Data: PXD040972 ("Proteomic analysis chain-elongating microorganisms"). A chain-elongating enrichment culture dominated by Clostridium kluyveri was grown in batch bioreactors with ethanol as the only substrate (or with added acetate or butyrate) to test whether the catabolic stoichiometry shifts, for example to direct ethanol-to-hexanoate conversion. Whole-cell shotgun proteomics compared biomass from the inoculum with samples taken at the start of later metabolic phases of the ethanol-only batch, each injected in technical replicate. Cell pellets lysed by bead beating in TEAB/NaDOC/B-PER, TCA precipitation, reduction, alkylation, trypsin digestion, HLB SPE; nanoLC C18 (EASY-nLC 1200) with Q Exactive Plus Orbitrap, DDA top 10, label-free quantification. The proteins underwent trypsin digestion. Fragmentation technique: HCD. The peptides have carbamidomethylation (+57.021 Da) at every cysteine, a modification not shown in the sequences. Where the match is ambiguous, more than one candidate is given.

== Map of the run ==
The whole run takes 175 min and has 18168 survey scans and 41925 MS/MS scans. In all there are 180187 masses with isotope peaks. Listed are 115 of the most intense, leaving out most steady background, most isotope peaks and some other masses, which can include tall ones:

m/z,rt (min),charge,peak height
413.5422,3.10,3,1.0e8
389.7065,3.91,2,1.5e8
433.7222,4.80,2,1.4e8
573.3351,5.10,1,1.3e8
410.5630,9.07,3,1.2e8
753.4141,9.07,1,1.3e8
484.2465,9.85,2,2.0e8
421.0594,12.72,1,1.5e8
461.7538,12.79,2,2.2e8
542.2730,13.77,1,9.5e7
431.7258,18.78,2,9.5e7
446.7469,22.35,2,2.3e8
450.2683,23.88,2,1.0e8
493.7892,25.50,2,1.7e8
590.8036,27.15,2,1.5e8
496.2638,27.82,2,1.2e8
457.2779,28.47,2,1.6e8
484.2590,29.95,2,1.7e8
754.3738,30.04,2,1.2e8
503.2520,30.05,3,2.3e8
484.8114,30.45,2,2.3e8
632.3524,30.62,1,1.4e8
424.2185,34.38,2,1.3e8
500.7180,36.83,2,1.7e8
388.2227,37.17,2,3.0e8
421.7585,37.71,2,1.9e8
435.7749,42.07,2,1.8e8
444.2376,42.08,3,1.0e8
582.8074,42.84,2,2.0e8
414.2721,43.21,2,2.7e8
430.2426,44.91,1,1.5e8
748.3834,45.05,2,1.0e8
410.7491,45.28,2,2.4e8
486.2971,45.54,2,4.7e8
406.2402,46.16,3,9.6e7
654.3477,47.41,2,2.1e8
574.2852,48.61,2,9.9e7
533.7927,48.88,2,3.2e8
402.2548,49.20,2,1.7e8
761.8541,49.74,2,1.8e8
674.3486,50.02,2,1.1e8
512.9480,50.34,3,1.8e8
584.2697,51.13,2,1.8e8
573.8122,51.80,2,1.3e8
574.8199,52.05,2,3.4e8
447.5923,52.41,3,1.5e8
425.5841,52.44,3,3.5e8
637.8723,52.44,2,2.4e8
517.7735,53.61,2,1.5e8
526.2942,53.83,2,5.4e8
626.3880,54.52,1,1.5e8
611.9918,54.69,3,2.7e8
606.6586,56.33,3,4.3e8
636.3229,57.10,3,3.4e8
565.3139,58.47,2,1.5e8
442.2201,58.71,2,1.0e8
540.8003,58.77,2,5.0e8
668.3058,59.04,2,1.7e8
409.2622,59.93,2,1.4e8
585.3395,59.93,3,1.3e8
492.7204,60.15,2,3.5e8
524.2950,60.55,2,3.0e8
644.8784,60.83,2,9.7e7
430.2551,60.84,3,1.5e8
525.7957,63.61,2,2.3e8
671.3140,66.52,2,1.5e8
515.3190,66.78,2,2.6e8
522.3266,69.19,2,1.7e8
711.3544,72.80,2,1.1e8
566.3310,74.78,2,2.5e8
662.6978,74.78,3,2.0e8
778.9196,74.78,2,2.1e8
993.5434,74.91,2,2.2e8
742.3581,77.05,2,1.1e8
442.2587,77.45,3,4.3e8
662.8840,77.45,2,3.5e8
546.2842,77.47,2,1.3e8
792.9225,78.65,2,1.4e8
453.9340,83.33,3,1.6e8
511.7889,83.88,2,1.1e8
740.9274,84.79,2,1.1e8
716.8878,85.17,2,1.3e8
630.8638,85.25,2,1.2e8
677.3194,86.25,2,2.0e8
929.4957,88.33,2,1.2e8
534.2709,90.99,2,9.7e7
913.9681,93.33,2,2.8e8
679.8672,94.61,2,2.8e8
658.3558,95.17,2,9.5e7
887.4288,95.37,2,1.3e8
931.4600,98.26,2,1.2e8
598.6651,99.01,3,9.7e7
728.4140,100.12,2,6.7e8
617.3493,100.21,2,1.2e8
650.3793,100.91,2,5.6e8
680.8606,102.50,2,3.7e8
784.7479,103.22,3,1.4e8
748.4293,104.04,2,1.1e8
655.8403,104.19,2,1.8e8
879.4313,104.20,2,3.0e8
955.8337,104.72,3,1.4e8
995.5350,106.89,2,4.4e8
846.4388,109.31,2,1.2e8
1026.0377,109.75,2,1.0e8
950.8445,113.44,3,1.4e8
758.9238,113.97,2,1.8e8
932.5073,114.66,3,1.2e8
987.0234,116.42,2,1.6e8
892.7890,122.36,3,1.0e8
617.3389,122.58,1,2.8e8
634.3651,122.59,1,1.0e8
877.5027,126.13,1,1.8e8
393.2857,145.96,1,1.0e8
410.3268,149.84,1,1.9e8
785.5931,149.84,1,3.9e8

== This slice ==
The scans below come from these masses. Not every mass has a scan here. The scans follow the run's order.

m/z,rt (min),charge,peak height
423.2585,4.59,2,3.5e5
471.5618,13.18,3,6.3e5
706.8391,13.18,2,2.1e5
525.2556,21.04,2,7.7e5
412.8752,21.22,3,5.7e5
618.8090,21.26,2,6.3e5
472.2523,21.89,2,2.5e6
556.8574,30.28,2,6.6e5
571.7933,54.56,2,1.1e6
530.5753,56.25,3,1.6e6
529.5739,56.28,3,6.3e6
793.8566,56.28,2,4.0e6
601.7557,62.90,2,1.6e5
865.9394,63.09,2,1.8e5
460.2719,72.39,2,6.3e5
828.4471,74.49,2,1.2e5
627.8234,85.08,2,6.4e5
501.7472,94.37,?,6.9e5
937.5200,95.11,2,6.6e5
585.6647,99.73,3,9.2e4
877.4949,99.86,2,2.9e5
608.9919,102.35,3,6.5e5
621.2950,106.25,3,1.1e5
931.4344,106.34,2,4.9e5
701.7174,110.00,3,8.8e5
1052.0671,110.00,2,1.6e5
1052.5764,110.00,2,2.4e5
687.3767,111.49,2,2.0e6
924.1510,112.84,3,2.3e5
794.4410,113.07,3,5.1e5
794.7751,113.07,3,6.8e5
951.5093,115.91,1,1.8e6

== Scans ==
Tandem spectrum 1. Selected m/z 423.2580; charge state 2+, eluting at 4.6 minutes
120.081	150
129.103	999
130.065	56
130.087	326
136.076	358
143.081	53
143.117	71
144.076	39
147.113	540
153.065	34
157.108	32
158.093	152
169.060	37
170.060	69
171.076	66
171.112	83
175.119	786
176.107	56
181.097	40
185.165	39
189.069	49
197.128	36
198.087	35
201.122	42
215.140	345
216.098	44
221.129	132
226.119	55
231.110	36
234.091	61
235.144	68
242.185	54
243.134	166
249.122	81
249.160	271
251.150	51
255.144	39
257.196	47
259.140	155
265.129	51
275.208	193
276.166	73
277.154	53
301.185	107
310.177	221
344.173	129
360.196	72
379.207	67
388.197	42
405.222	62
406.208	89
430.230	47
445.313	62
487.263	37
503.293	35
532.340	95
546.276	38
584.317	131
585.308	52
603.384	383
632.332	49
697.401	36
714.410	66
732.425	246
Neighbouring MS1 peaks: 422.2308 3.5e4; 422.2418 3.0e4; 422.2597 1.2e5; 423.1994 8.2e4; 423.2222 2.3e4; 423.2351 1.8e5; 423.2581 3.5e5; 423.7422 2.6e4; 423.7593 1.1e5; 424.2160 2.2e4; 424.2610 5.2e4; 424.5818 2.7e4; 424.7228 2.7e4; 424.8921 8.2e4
Annotated peaks: 129.10 y1-H2O, 130.09 y1-NH3, 147.11 y1, 198.09 int. ASG-H2O, 215.14 a2, 216.10 int. ASG, 243.13 b2, 257.20 y2-H2O, 275.21 y2, 445.31 y4, 603.38 y6, 714.41 y7-H2O, 732.43 y7
Ranking:
- IEASGIKK | 98%

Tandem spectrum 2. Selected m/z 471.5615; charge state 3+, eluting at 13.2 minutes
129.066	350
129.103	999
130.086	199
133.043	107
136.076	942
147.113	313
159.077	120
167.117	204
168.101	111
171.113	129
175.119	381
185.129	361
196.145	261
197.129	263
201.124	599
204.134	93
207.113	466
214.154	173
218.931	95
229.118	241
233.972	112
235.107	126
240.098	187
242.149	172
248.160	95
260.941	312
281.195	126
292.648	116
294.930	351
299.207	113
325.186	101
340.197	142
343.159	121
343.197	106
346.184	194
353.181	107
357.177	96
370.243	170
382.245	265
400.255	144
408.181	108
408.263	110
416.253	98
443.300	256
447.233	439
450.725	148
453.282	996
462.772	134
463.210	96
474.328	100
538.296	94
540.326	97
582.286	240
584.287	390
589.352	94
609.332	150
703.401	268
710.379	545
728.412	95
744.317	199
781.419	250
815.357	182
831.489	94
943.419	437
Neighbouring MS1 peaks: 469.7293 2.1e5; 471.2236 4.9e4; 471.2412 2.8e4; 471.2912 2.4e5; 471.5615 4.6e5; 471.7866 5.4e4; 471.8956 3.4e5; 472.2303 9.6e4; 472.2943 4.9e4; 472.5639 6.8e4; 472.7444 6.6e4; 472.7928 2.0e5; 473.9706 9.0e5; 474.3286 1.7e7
Annotated peaks: 133.04 imm C(cam), 175.12 y1, 201.12 a2, 229.12 b2, 242.15 int. IGA, 292.65 y5 2+, 346.18 y3, 357.18 b3, 408.18 y7 2+, 447.23 y4, 463.21 y9-H2O 2+, 584.29 y5, 744.32 y6, 815.36 y7, 943.42 y9
Ranking:
- VEQIGAACHTGNR | 99%

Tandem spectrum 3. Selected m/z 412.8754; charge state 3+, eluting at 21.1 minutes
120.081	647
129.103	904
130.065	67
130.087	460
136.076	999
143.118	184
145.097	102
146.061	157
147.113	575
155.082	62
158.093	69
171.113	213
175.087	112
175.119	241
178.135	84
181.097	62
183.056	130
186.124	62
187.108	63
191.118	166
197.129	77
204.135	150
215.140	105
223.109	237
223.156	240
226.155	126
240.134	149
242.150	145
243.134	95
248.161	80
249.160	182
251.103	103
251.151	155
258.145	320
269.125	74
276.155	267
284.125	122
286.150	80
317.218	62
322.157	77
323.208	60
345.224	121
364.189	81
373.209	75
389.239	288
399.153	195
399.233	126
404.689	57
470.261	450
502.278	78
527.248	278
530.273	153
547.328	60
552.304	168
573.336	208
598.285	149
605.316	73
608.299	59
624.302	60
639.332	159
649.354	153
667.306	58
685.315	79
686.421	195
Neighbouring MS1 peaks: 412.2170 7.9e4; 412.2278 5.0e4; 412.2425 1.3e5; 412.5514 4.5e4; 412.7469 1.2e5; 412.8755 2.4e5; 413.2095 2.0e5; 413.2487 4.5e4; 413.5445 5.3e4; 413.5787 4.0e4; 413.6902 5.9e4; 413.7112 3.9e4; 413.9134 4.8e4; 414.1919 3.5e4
Annotated peaks: 129.10 y1-H2O, 130.09 y1-NH3, 136.08 imm Y, 147.11 y1, 226.16 b2, 258.15 y2-H2O, 276.16 y2, 284.13 int. PGE, 364.19 int. SYL, 389.24 y3, 399.15 int. PGED, 404.69 y7-NH3 2+, 527.25 b5, 552.30 y4, 598.29 b6, 639.33 y5, 667.31 b7-H2O, 685.32 b7
Ranking:
- KPGEDASYLEK | 99%

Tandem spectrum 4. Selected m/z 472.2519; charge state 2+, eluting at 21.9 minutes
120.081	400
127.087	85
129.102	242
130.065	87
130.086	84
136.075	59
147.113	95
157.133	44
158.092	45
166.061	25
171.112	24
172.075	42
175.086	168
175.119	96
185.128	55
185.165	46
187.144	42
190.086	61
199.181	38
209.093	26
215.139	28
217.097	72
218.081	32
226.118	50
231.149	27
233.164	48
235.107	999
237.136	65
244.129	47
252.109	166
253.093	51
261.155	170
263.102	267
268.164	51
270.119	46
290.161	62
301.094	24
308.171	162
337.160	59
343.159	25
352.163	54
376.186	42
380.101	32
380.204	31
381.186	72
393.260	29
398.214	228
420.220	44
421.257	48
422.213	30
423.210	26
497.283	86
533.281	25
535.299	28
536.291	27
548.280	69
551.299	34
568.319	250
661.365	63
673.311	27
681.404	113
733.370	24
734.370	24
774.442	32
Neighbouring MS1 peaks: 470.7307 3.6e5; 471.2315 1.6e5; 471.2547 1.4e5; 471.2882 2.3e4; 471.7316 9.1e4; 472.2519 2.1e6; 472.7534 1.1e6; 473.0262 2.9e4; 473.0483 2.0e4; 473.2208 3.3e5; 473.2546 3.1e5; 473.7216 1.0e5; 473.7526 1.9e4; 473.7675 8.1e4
Annotated peaks: 120.08 imm F, 129.10 y1-H2O, 130.09 y1-NH3, 147.11 y1, 157.13 int. IA-CO, 171.11 int. AV, 185.13 int. IA, 235.11 a2, 237.14 int. VH, 244.13 y2-NH3, 252.11 int. HN, 261.16 y2, 263.10 b2, 308.17 int. AVH, 376.19 b3, 380.20 y3-H2O, 381.19 y3-NH3, 398.21 y3, 421.26 int. IAVH, 422.21 int. AVHN, 497.28 y4, 568.32 y5, 681.40 y6
Ranking:
- DFIAVHNK | 99%

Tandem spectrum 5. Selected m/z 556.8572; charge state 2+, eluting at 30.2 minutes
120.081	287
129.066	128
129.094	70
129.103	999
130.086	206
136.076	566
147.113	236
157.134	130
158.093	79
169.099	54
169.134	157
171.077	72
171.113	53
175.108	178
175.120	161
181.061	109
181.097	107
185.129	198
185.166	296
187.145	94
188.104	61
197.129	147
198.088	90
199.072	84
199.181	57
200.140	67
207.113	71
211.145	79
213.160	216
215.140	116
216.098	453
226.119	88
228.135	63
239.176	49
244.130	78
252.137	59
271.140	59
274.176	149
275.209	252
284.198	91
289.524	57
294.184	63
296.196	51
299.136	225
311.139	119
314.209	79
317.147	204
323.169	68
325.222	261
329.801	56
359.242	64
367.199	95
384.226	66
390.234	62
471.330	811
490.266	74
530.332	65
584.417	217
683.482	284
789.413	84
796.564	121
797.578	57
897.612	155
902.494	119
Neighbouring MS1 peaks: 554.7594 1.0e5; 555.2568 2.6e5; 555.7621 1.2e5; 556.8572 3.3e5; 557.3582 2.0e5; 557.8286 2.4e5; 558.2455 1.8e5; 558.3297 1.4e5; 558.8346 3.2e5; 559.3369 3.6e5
Annotated peaks: 129.10 y1-H2O, 130.09 y1-NH3, 147.11 y1, 188.10 a2, 198.09 b2-H2O, 199.07 b2-NH3, 216.10 b2, 275.21 y2, 284.20 y5-NH3 2+, 296.20 int. TIV-H2O, 299.14 b3-H2O, 314.21 int. TIV, 317.15 b3, 325.22 int. PVK, 471.33 y4, 584.42 y5, 683.48 y6, 796.56 y7, 897.61 y8
Ranking:
- TNTIVIPVKK | 99%

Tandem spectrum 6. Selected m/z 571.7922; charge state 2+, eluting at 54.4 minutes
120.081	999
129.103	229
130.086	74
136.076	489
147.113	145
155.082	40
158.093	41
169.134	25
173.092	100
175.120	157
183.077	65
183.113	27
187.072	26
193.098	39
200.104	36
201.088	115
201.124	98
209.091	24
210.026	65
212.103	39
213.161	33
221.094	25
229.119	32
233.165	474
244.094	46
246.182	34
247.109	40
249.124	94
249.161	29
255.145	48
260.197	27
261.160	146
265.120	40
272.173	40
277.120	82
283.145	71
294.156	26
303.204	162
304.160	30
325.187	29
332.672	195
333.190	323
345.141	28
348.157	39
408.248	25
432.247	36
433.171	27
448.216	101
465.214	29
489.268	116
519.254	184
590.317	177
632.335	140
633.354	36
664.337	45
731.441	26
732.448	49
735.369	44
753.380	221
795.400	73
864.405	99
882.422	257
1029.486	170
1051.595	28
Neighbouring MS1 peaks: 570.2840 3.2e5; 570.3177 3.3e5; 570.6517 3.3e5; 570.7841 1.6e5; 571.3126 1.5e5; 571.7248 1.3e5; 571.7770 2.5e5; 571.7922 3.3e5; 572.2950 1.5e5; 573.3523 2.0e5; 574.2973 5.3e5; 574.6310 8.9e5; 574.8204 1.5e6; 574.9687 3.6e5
Annotated peaks: 120.08 imm F, 129.10 y1-H2O, 130.09 y1-NH3, 136.08 imm Y, 147.11 y1, 187.07 int. GE, 233.17 a2, 244.09 int. GEG, 246.18 y2, 247.11 int. YT-H2O, 249.12 int. FE-CO, 261.16 b2, 265.12 int. YT, 277.12 int. FE, 303.20 y3, 345.14 int. TGEG, 432.25 y4, 489.27 y5, 590.32 y6, 735.37 y7-H2O, 753.38 y7, 864.41 y8-H2O, 882.42 y8, 1029.49 y9
Ranking:
- IFEYTGEGVK | 99%

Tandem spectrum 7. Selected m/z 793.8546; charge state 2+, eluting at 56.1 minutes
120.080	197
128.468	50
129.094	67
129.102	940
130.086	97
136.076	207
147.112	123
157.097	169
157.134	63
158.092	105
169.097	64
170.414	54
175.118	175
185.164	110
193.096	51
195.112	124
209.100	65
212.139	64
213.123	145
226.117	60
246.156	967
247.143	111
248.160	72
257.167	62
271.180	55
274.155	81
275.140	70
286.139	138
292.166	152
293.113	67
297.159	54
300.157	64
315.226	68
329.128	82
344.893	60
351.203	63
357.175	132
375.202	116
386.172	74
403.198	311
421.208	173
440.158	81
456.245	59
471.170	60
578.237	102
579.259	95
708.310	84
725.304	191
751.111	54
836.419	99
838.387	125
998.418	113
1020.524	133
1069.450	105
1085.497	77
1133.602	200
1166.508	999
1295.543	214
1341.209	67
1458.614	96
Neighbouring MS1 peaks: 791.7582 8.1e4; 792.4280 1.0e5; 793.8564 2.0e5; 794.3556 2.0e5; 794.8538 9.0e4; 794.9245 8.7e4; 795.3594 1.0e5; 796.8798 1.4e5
Annotated peaks: 120.08 imm F, 136.08 imm Y, 158.09 y1-NH3, 169.10 int. PA, 175.12 y1, 246.16 y2, 274.16 b2-H2O, 275.14 b2-NH3, 292.17 b2, 293.11 int. YE, 329.13 int. PAC, 403.20 b3-H2O, 421.21 b3, 578.24 y5, 725.30 y6, 838.39 y7, 998.42 y8, 1069.45 y9, 1166.51 y10, 1295.54 y11, 1458.61 y12
Ranking:
- KYEPACIFCGDAR | 99%

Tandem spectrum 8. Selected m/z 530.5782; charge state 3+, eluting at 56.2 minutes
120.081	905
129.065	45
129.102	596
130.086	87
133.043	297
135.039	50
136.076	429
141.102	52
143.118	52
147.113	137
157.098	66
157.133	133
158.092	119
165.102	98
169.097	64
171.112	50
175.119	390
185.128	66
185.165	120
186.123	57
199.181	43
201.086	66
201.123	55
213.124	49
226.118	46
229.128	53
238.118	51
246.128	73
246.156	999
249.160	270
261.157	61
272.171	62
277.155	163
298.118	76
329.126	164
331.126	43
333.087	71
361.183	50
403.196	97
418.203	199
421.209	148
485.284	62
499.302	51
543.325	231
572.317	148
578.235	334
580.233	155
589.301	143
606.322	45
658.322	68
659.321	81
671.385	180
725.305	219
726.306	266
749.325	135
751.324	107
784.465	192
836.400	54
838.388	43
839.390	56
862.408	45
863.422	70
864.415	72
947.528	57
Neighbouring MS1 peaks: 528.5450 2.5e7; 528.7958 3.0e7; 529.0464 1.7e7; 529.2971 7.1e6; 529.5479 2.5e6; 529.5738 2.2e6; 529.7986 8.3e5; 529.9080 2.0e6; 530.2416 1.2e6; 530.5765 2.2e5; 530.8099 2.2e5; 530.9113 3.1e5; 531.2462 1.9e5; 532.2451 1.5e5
Annotated peaks: 120.08 imm F, 133.04 imm C(cam), 136.08 imm Y, 141.10 int. PA-CO, 158.09 y1-NH3, 169.10 int. PA, 175.12 y1, 229.13 y2-NH3, 246.16 y2, 329.13 int. PAC, 333.09 int. CGD, 361.18 y3, 403.20 b3-H2O, 418.20 y4, 421.21 b3, 578.24 y5, 589.30 b5, 725.31 y6, 726.31 y6 M+1, 749.33 b6, 838.39 y7, 839.39 y7 M+1, 862.41 b7
Ranking:
- KYEPACIFCGDAR selected as M+3 | 99%

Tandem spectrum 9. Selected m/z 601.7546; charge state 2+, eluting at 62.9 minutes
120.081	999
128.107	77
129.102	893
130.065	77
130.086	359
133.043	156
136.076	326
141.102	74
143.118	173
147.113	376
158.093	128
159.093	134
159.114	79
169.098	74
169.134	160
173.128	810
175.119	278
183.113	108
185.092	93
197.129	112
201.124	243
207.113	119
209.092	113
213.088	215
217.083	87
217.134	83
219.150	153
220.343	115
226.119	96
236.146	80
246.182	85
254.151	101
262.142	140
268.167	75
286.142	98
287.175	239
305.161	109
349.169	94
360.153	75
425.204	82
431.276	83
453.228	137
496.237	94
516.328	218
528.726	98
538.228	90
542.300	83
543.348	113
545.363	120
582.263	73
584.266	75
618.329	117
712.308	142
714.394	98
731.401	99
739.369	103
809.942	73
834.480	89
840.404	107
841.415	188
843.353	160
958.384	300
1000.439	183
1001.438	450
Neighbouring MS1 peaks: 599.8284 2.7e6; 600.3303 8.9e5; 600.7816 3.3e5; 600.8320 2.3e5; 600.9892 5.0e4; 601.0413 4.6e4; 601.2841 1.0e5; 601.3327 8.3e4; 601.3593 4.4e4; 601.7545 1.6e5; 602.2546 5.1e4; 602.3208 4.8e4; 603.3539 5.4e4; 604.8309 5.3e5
Annotated peaks: 120.08 imm F, 129.10 y1-H2O, 130.09 y1-NH3, 136.08 imm Y, 147.11 y1, 217.13 a2, 262.14 y2, 360.15 b3, 425.20 y3, 496.24 y4, 712.31 y6, 843.35 y7, 958.38 y8
Ranking:
- FPDMSEAYDK | 99%

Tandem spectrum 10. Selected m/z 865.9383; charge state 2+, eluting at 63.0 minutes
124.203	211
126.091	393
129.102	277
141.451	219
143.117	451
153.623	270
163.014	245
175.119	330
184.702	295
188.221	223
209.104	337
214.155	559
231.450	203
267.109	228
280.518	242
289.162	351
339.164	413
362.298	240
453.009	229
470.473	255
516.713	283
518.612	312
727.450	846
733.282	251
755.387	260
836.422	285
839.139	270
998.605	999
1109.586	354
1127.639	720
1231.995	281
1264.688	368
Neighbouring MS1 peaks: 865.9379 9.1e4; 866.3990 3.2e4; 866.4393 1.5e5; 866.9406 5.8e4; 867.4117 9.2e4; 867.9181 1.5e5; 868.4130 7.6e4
Annotated peaks: 175.12 y1, 727.45 y6, 733.28 b6, 998.61 y9, 1127.64 y10, 1264.69 y11
Ranking:
- SESYHEGTIPLQTLR | 90%

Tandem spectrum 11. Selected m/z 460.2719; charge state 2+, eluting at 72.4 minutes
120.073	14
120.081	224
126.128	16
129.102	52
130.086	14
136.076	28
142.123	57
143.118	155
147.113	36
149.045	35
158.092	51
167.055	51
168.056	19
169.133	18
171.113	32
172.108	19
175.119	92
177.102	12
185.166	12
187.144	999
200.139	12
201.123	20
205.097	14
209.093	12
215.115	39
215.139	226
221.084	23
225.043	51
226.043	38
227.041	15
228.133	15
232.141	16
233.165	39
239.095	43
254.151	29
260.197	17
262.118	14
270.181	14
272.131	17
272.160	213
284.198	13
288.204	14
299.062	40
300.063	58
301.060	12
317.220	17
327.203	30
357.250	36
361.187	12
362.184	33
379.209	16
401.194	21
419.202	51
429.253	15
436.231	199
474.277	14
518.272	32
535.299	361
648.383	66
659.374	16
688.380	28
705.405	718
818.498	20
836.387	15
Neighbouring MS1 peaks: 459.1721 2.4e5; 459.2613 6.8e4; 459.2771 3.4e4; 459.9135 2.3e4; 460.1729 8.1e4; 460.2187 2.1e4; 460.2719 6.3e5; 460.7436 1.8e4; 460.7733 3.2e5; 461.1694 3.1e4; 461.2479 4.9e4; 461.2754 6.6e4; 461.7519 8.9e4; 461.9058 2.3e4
Annotated peaks: 120.08 imm F, 143.12 int. LG-CO, 158.09 y1-NH3, 171.11 int. LG, 175.12 y1, 177.10 int. GF-CO, 187.14 a2, 205.10 int. GF, 215.12 y2-NH3, 215.14 b2, 232.14 y2, 254.15 b3-H2O, 262.12 int. GFG, 270.18 int. GIV, 272.16 b3, 284.20 int. LGI, 327.20 int. GIVG, 361.19 int. VGFG, 362.18 y3-NH3, 379.21 y3, 419.20 y4-NH3, 436.23 y4, 518.27 y5-NH3, 535.30 y5, 648.38 y6, 688.38 y7-NH3, 705.41 y7
Ranking:
- TLGIVGFGR | 99%

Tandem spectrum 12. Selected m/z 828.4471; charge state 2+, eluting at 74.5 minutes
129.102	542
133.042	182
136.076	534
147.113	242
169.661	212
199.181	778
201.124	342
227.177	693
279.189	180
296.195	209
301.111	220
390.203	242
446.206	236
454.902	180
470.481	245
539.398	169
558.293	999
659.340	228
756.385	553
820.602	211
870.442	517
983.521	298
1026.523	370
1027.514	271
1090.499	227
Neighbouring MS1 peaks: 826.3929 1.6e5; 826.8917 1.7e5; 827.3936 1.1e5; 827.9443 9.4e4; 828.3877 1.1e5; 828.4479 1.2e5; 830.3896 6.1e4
Annotated peaks: 129.10 y1-H2O, 133.04 imm C(cam), 147.11 y1, 199.18 a2, 227.18 b2, 390.20 y4, 446.21 int. LCTA, 558.29 y6, 659.34 y7, 756.39 y8, 870.44 y9, 983.52 y10
Ranking:
- LILCTAINPTPAGEGK selected as M+1 | 99%

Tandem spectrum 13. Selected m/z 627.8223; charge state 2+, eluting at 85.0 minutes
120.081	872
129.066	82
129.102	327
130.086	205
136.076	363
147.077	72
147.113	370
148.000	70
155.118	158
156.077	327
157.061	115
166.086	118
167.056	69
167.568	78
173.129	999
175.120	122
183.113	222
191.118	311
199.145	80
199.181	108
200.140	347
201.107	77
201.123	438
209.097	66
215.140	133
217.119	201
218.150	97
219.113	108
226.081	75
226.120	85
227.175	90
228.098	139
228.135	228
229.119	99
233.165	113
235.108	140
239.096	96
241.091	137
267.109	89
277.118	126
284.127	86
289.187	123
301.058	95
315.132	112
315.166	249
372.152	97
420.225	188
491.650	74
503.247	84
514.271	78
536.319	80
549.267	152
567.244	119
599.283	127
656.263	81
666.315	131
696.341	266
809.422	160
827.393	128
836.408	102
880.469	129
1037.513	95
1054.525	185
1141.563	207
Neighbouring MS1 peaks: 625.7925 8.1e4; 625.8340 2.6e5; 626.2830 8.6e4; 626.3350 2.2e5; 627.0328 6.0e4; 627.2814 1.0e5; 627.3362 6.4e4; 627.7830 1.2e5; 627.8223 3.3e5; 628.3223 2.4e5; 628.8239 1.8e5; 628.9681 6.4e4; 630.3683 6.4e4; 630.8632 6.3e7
Annotated peaks: 120.08 imm F, 129.10 y1-H2O, 130.09 y1-NH3, 147.11 y1, 173.13 a2, 183.11 b2-H2O, 200.14 y2-H2O, 201.12 b2, 218.15 y2, 277.12 int. FE, 289.19 y3, 420.23 y4, 549.27 y5, 696.34 y6, 809.42 y7, 880.47 y8, 1037.51 b10, 1054.53 y10, 1141.56 y11
Ranking:
- ISSSALFEMAAK | 99%

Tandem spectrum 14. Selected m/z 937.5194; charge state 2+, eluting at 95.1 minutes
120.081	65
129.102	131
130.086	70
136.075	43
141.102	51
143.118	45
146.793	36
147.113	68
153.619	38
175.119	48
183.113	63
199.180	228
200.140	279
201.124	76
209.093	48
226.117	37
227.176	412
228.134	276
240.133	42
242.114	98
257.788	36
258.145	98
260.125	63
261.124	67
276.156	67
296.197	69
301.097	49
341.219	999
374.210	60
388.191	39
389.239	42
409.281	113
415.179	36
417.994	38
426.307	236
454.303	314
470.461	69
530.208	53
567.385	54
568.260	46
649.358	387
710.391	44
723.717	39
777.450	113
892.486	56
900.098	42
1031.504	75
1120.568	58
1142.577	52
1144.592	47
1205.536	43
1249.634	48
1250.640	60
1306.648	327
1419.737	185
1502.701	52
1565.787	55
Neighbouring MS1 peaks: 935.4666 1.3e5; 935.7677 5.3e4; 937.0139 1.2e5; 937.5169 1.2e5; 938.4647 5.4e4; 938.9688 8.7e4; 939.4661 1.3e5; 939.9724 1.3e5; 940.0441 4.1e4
Annotated peaks: 129.10 y1-H2O, 130.09 y1-NH3, 136.08 imm Y, 147.11 y1, 199.18 a2, 200.14 int. LN-CO, 227.18 b2, 228.13 int. LN, 258.15 y2-H2O, 261.12 int. PY, 276.16 y2, 341.22 b3, 374.21 int. PYI, 389.24 y3, 415.18 int. IGED, 426.31 a4, 454.30 b4, 567.39 b5, 649.36 y5, 777.45 y6, 892.49 y7, 1249.63 y10, 1250.64 y10 M+1, 1306.65 y11, 1419.74 y12
Ranking:
- ILNIIGEDIDKPYIEK selected as M+1 | 99%

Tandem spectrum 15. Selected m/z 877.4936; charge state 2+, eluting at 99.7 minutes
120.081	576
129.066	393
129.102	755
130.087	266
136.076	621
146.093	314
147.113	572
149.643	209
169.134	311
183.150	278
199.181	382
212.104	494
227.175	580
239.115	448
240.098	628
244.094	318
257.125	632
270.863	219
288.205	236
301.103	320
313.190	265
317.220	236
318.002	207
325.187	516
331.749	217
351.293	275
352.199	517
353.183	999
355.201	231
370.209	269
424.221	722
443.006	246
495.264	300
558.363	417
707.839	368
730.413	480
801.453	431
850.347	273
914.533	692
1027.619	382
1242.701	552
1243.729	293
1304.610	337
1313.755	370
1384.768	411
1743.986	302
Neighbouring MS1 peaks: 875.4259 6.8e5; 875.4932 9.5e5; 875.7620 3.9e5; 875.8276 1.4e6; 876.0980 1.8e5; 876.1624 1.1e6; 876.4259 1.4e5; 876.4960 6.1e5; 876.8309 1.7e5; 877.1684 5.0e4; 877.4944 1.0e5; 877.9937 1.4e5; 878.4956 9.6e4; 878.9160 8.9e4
Annotated peaks: 129.07 int. AG, 129.10 y1-H2O, 130.09 y1-NH3, 147.11 y1, 199.18 int. II-CO, 227.18 int. II, 239.12 b2-H2O, 240.10 b2-NH3, 244.09 int. AGD, 257.13 b2, 313.19 int. QIA, 317.22 y3, 352.20 b3-H2O, 353.18 b3-NH3, 370.21 b3, 424.22 b4-NH3, 495.26 b5-NH3, 558.36 y6, 730.41 y8, 801.45 y9, 914.53 y10, 1027.62 y11, 1242.70 y13, 1313.76 y14, 1384.77 y15
Ranking:
- QQIAASQIIAGDLGAVAK | 99%

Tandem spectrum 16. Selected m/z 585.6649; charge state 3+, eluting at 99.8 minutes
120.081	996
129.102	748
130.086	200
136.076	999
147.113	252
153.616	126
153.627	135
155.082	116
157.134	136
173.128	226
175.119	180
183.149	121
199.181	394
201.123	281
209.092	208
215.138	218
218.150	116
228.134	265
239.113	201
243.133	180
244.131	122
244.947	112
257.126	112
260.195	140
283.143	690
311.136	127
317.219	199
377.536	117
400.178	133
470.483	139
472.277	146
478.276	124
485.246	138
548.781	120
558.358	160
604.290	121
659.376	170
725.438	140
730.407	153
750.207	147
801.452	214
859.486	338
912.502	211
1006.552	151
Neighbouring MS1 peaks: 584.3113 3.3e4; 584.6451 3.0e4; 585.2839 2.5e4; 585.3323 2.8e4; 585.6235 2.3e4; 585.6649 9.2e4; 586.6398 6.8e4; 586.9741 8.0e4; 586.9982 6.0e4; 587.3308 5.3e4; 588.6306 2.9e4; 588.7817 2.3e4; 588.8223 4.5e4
Annotated peaks: 129.10 y1-H2O, 130.09 y1-NH3, 147.11 y1, 201.12 y2-NH3, 218.15 y2, 239.11 b2-H2O, 257.13 b2, 317.22 y3, 558.36 y6, 730.41 y8, 801.45 y9, 1006.55 b10-H2O
Ranking:
- QQIAASQIIAGDLGAVAK selected as M+1 | 90%

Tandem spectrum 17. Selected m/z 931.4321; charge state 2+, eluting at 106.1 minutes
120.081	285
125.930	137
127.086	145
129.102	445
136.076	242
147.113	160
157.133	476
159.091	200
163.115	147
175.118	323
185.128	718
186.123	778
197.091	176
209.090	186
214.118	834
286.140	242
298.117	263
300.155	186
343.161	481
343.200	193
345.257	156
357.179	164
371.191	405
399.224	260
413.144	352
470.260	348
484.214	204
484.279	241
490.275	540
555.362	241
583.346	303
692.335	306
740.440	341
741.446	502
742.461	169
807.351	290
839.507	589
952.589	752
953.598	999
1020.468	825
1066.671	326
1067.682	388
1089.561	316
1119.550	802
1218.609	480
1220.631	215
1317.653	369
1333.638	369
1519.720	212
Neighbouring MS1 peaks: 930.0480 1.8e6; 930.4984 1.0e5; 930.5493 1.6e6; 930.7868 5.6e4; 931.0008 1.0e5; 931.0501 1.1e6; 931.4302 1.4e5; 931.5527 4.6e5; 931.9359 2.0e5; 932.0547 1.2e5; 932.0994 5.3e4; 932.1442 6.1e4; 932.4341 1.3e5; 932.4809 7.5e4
Annotated peaks: 120.08 imm F, 159.09 imm W, 175.12 y1, 186.12 a2, 197.09 b2-NH3, 214.12 b2, 343.16 b3, 490.28 y4, 692.34 y6, 1020.47 y9, 1119.55 y10, 1218.61 y11, 1333.64 y12, 1519.72 y13
Ranking:
- NVEWDVVNVDSDFAPR | 90%

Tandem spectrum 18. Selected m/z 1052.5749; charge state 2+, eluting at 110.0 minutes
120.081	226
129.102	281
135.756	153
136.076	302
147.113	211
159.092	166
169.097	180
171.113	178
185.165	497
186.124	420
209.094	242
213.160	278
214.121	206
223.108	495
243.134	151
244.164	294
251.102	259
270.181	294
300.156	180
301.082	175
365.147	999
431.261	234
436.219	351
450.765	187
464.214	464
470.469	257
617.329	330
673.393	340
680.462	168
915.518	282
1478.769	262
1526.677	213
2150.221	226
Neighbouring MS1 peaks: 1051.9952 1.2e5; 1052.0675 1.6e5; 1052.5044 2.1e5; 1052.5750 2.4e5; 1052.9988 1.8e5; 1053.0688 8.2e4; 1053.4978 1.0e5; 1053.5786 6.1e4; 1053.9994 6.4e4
Annotated peaks: 120.08 imm F, 129.10 y1-H2O, 136.08 imm Y, 147.11 y1, 185.17 a2, 213.16 b2, 244.16 y2, 270.18 b3, 300.16 int. GLE, 617.33 y5
Ranking:
- VLGLELGADDYIVKPFEPK selected as M+1 | 90%

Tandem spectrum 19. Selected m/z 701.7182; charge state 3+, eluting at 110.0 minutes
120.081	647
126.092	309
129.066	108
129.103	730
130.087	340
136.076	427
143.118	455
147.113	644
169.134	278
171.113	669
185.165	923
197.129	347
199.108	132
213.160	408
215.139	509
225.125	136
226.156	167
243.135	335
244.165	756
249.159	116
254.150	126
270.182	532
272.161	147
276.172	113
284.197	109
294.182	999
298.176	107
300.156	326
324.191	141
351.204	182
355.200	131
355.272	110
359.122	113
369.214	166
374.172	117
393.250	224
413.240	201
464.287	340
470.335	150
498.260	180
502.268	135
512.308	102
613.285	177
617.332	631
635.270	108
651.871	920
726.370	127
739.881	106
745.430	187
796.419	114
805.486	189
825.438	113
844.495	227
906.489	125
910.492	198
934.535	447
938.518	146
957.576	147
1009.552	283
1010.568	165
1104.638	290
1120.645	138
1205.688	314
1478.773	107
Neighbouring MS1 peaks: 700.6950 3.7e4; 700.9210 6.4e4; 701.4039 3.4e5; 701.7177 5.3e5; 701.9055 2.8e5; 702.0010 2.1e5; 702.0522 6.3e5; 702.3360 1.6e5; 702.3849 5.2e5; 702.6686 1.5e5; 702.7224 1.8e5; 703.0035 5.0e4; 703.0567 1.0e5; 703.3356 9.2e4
Annotated peaks: 120.08 imm F, 129.10 y1-H2O, 130.09 y1-NH3, 136.08 imm Y, 147.11 y1, 185.17 a2, 213.16 b2, 226.16 y2-H2O, 244.17 y2, 270.18 b3, 284.20 int. LGL, 300.16 int. GLE, 355.20 y3-H2O, 359.12 int. GADD, 374.17 int. PFE, 413.24 int. LGLE, 502.27 y4-H2O, 512.31 b5, 617.33 y5, 739.88 y13 2+, 745.43 y6, 796.42 y14 2+, 844.50 y7, 957.58 y8, 1120.65 y9, 1478.77 y13
Ranking:
- VLGLELGADDYIVKPFEPK | 99%

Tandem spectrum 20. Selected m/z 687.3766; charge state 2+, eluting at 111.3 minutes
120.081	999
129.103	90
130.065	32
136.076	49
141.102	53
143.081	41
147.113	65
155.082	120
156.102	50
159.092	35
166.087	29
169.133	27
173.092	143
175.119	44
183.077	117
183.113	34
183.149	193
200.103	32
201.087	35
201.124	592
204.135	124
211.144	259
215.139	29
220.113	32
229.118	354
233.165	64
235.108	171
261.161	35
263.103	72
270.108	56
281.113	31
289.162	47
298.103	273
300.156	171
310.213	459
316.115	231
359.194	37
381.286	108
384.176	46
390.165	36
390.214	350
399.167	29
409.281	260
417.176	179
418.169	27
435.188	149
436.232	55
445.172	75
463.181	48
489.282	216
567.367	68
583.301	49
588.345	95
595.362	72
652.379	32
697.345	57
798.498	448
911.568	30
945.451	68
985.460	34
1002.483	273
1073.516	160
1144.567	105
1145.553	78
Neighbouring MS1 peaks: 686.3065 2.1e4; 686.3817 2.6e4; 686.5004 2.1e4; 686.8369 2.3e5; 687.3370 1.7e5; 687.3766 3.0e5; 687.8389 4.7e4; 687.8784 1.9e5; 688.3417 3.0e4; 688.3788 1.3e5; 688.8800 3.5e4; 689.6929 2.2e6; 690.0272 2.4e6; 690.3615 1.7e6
Annotated peaks: 120.08 imm F, 129.10 y1-H2O, 147.11 y1, 159.09 imm W, 173.09 a2, 183.08 b2-H2O, 201.09 b2, 204.14 y2, 298.10 b3-H2O, 310.21 int. PIV, 316.12 b3, 390.21 y3, 409.28 int. PIVV, 435.19 a4, 445.17 b4-H2O, 463.18 b4, 489.28 y4, 588.35 y5, 595.36 int. PIVVW, 652.38 int. PIVVWG, 798.50 y7, 911.57 y8
Ranking:
- EADFIPIVVWGK | 99%
Likely also present: DIAAGFTNFFGGR, 2+, precursor 686.84. Ions: 175.12 y1, 229.12 b2, 289.16 y3, 300.16 b3, 436.23 y4, 583.30 y5, 697.35 y6, 945.45 y8, 1002.48 y9, 1073.52 y10

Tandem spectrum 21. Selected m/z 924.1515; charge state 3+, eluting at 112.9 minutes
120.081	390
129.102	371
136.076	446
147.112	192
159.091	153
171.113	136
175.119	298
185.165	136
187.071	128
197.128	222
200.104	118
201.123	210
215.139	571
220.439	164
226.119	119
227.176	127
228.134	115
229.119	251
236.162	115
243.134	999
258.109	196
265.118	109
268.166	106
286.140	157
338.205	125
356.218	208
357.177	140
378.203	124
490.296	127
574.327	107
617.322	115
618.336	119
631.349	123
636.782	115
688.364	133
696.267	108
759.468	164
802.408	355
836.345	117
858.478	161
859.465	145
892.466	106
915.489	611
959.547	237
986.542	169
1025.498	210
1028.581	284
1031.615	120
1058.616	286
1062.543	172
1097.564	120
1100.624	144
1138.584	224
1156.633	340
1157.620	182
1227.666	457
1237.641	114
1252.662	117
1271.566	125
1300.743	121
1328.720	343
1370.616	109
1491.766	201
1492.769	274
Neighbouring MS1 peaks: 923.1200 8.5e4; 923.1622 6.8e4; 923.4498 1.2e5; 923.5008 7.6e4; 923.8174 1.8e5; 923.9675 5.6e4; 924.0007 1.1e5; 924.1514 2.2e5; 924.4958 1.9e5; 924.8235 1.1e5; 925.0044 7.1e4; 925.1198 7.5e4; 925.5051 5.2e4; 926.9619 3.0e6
Annotated peaks: 129.10 y1-H2O, 147.11 y1, 201.12 a2, 229.12 b2, 286.14 b3, 490.30 y4, 759.47 y7, 959.55 y9, 1025.50 b20-H2O 2+, 1058.62 y10, 1300.74 y12, 1370.62 b13
Ranking:
- DLGIHSEM(+15.99)ISDGVVELVEAGVITNKK selected as M+1 | 90%

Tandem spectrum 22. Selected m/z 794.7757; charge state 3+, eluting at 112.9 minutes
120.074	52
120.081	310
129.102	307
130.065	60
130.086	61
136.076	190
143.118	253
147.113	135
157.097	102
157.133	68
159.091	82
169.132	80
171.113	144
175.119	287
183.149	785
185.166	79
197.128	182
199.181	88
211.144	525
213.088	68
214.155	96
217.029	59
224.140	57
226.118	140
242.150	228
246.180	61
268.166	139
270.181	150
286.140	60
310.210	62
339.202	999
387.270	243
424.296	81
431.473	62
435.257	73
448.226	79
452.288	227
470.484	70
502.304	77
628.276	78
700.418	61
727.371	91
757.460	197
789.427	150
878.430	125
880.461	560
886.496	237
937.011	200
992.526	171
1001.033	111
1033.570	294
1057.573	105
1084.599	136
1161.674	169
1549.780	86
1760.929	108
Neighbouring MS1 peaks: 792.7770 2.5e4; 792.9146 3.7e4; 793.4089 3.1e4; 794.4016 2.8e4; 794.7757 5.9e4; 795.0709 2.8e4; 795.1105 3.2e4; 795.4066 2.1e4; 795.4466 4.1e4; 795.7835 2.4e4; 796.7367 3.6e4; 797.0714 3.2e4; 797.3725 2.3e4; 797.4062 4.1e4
Annotated peaks: 120.08 imm F, 143.12 a2, 171.11 b2, 175.12 y1, 268.17 b3, 286.14 int. EGV, 339.20 int. PLQ, 387.27 y3, 452.29 int. PLQL, 502.30 y4, 757.46 y7, 880.46 y16 2+, 886.50 y8, 937.01 y17 2+, 992.53 y18-NH3 2+, 1001.03 y18 2+, 1033.57 y9, 1057.57 y19 2+, 1161.67 y10, 1549.78 y14
Ranking:
- AVPLQLPIGSEDKFEGVVDLVR selected as M+1 | 99%

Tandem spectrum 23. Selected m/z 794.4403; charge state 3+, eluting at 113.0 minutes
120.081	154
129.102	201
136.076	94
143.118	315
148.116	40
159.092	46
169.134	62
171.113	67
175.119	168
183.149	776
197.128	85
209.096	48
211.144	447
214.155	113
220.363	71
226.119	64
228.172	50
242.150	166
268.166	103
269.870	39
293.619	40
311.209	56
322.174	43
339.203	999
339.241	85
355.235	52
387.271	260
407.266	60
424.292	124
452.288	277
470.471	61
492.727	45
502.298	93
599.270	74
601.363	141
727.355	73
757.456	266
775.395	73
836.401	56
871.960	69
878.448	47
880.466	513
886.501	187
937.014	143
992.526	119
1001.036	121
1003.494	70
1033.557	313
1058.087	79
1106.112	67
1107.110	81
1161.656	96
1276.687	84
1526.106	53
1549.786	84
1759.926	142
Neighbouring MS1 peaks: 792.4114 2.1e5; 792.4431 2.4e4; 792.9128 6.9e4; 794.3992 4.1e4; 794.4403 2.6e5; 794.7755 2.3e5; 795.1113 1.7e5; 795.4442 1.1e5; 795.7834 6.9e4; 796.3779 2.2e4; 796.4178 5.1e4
Annotated peaks: 120.08 imm F, 143.12 a2, 169.13 int. VP-CO, 171.11 b2, 175.12 y1, 183.15 int. PL-CO, 197.13 int. VP, 211.14 int. PL, 214.16 int. LQ-CO, 242.15 int. LQ, 268.17 b3, 339.20 int. PLQ, 355.24 int. LQL, 387.27 y3, 452.29 int. PLQL, 502.30 y4, 599.27 int. PIGSED, 601.36 y5, 757.46 y7, 775.40 y14 2+, 871.96 y16-NH3 2+, 880.47 y16 2+, 886.50 y8, 937.01 y17 2+, 992.53 y18-NH3 2+, 1001.04 y18 2+, 1033.56 y9, 1106.11 y20 2+, 1161.66 y10, 1276.69 y11, 1549.79 y14, 1759.93 y16
Ranking:
- AVPLQLPIGSEDKFEGVVDLVR | 99%

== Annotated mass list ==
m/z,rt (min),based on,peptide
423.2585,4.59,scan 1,IEASGIKK
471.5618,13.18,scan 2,VEQIGAACHTGNR
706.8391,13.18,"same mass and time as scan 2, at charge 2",VEQIGAACHTGNR
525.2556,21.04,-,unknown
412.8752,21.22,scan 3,KPGEDASYLEK
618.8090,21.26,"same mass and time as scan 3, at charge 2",KPGEDASYLEK
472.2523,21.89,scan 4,DFIAVHNK
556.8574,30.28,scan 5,TNTIVIPVKK
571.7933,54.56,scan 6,IFEYTGEGVK
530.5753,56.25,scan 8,KYEPACIFCGDAR selected as M+3
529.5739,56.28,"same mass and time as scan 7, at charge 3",KYEPACIFCGDAR
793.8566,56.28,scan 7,KYEPACIFCGDAR
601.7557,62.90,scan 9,FPDMSEAYDK
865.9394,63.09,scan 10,SESYHEGTIPLQTLR
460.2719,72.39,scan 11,TLGIVGFGR
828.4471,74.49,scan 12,LILCTAINPTPAGEGK selected as M+1
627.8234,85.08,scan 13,ISSSALFEMAAK
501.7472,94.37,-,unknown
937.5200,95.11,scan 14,ILNIIGEDIDKPYIEK selected as M+1
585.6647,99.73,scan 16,QQIAASQIIAGDLGAVAK selected as M+1
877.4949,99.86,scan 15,QQIAASQIIAGDLGAVAK
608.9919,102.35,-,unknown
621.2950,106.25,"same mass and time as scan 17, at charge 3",NVEWDVVNVDSDFAPR
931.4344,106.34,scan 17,NVEWDVVNVDSDFAPR
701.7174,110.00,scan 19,VLGLELGADDYIVKPFEPK
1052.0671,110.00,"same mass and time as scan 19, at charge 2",VLGLELGADDYIVKPFEPK
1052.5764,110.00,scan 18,VLGLELGADDYIVKPFEPK selected as M+1
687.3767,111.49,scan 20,EADFIPIVVWGK
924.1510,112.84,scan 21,DLGIHSEM(+15.99)ISDGVVELVEAGVITNKK selected as M+1
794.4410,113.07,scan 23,AVPLQLPIGSEDKFEGVVDLVR
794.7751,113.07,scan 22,AVPLQLPIGSEDKFEGVVDLVR selected as M+1
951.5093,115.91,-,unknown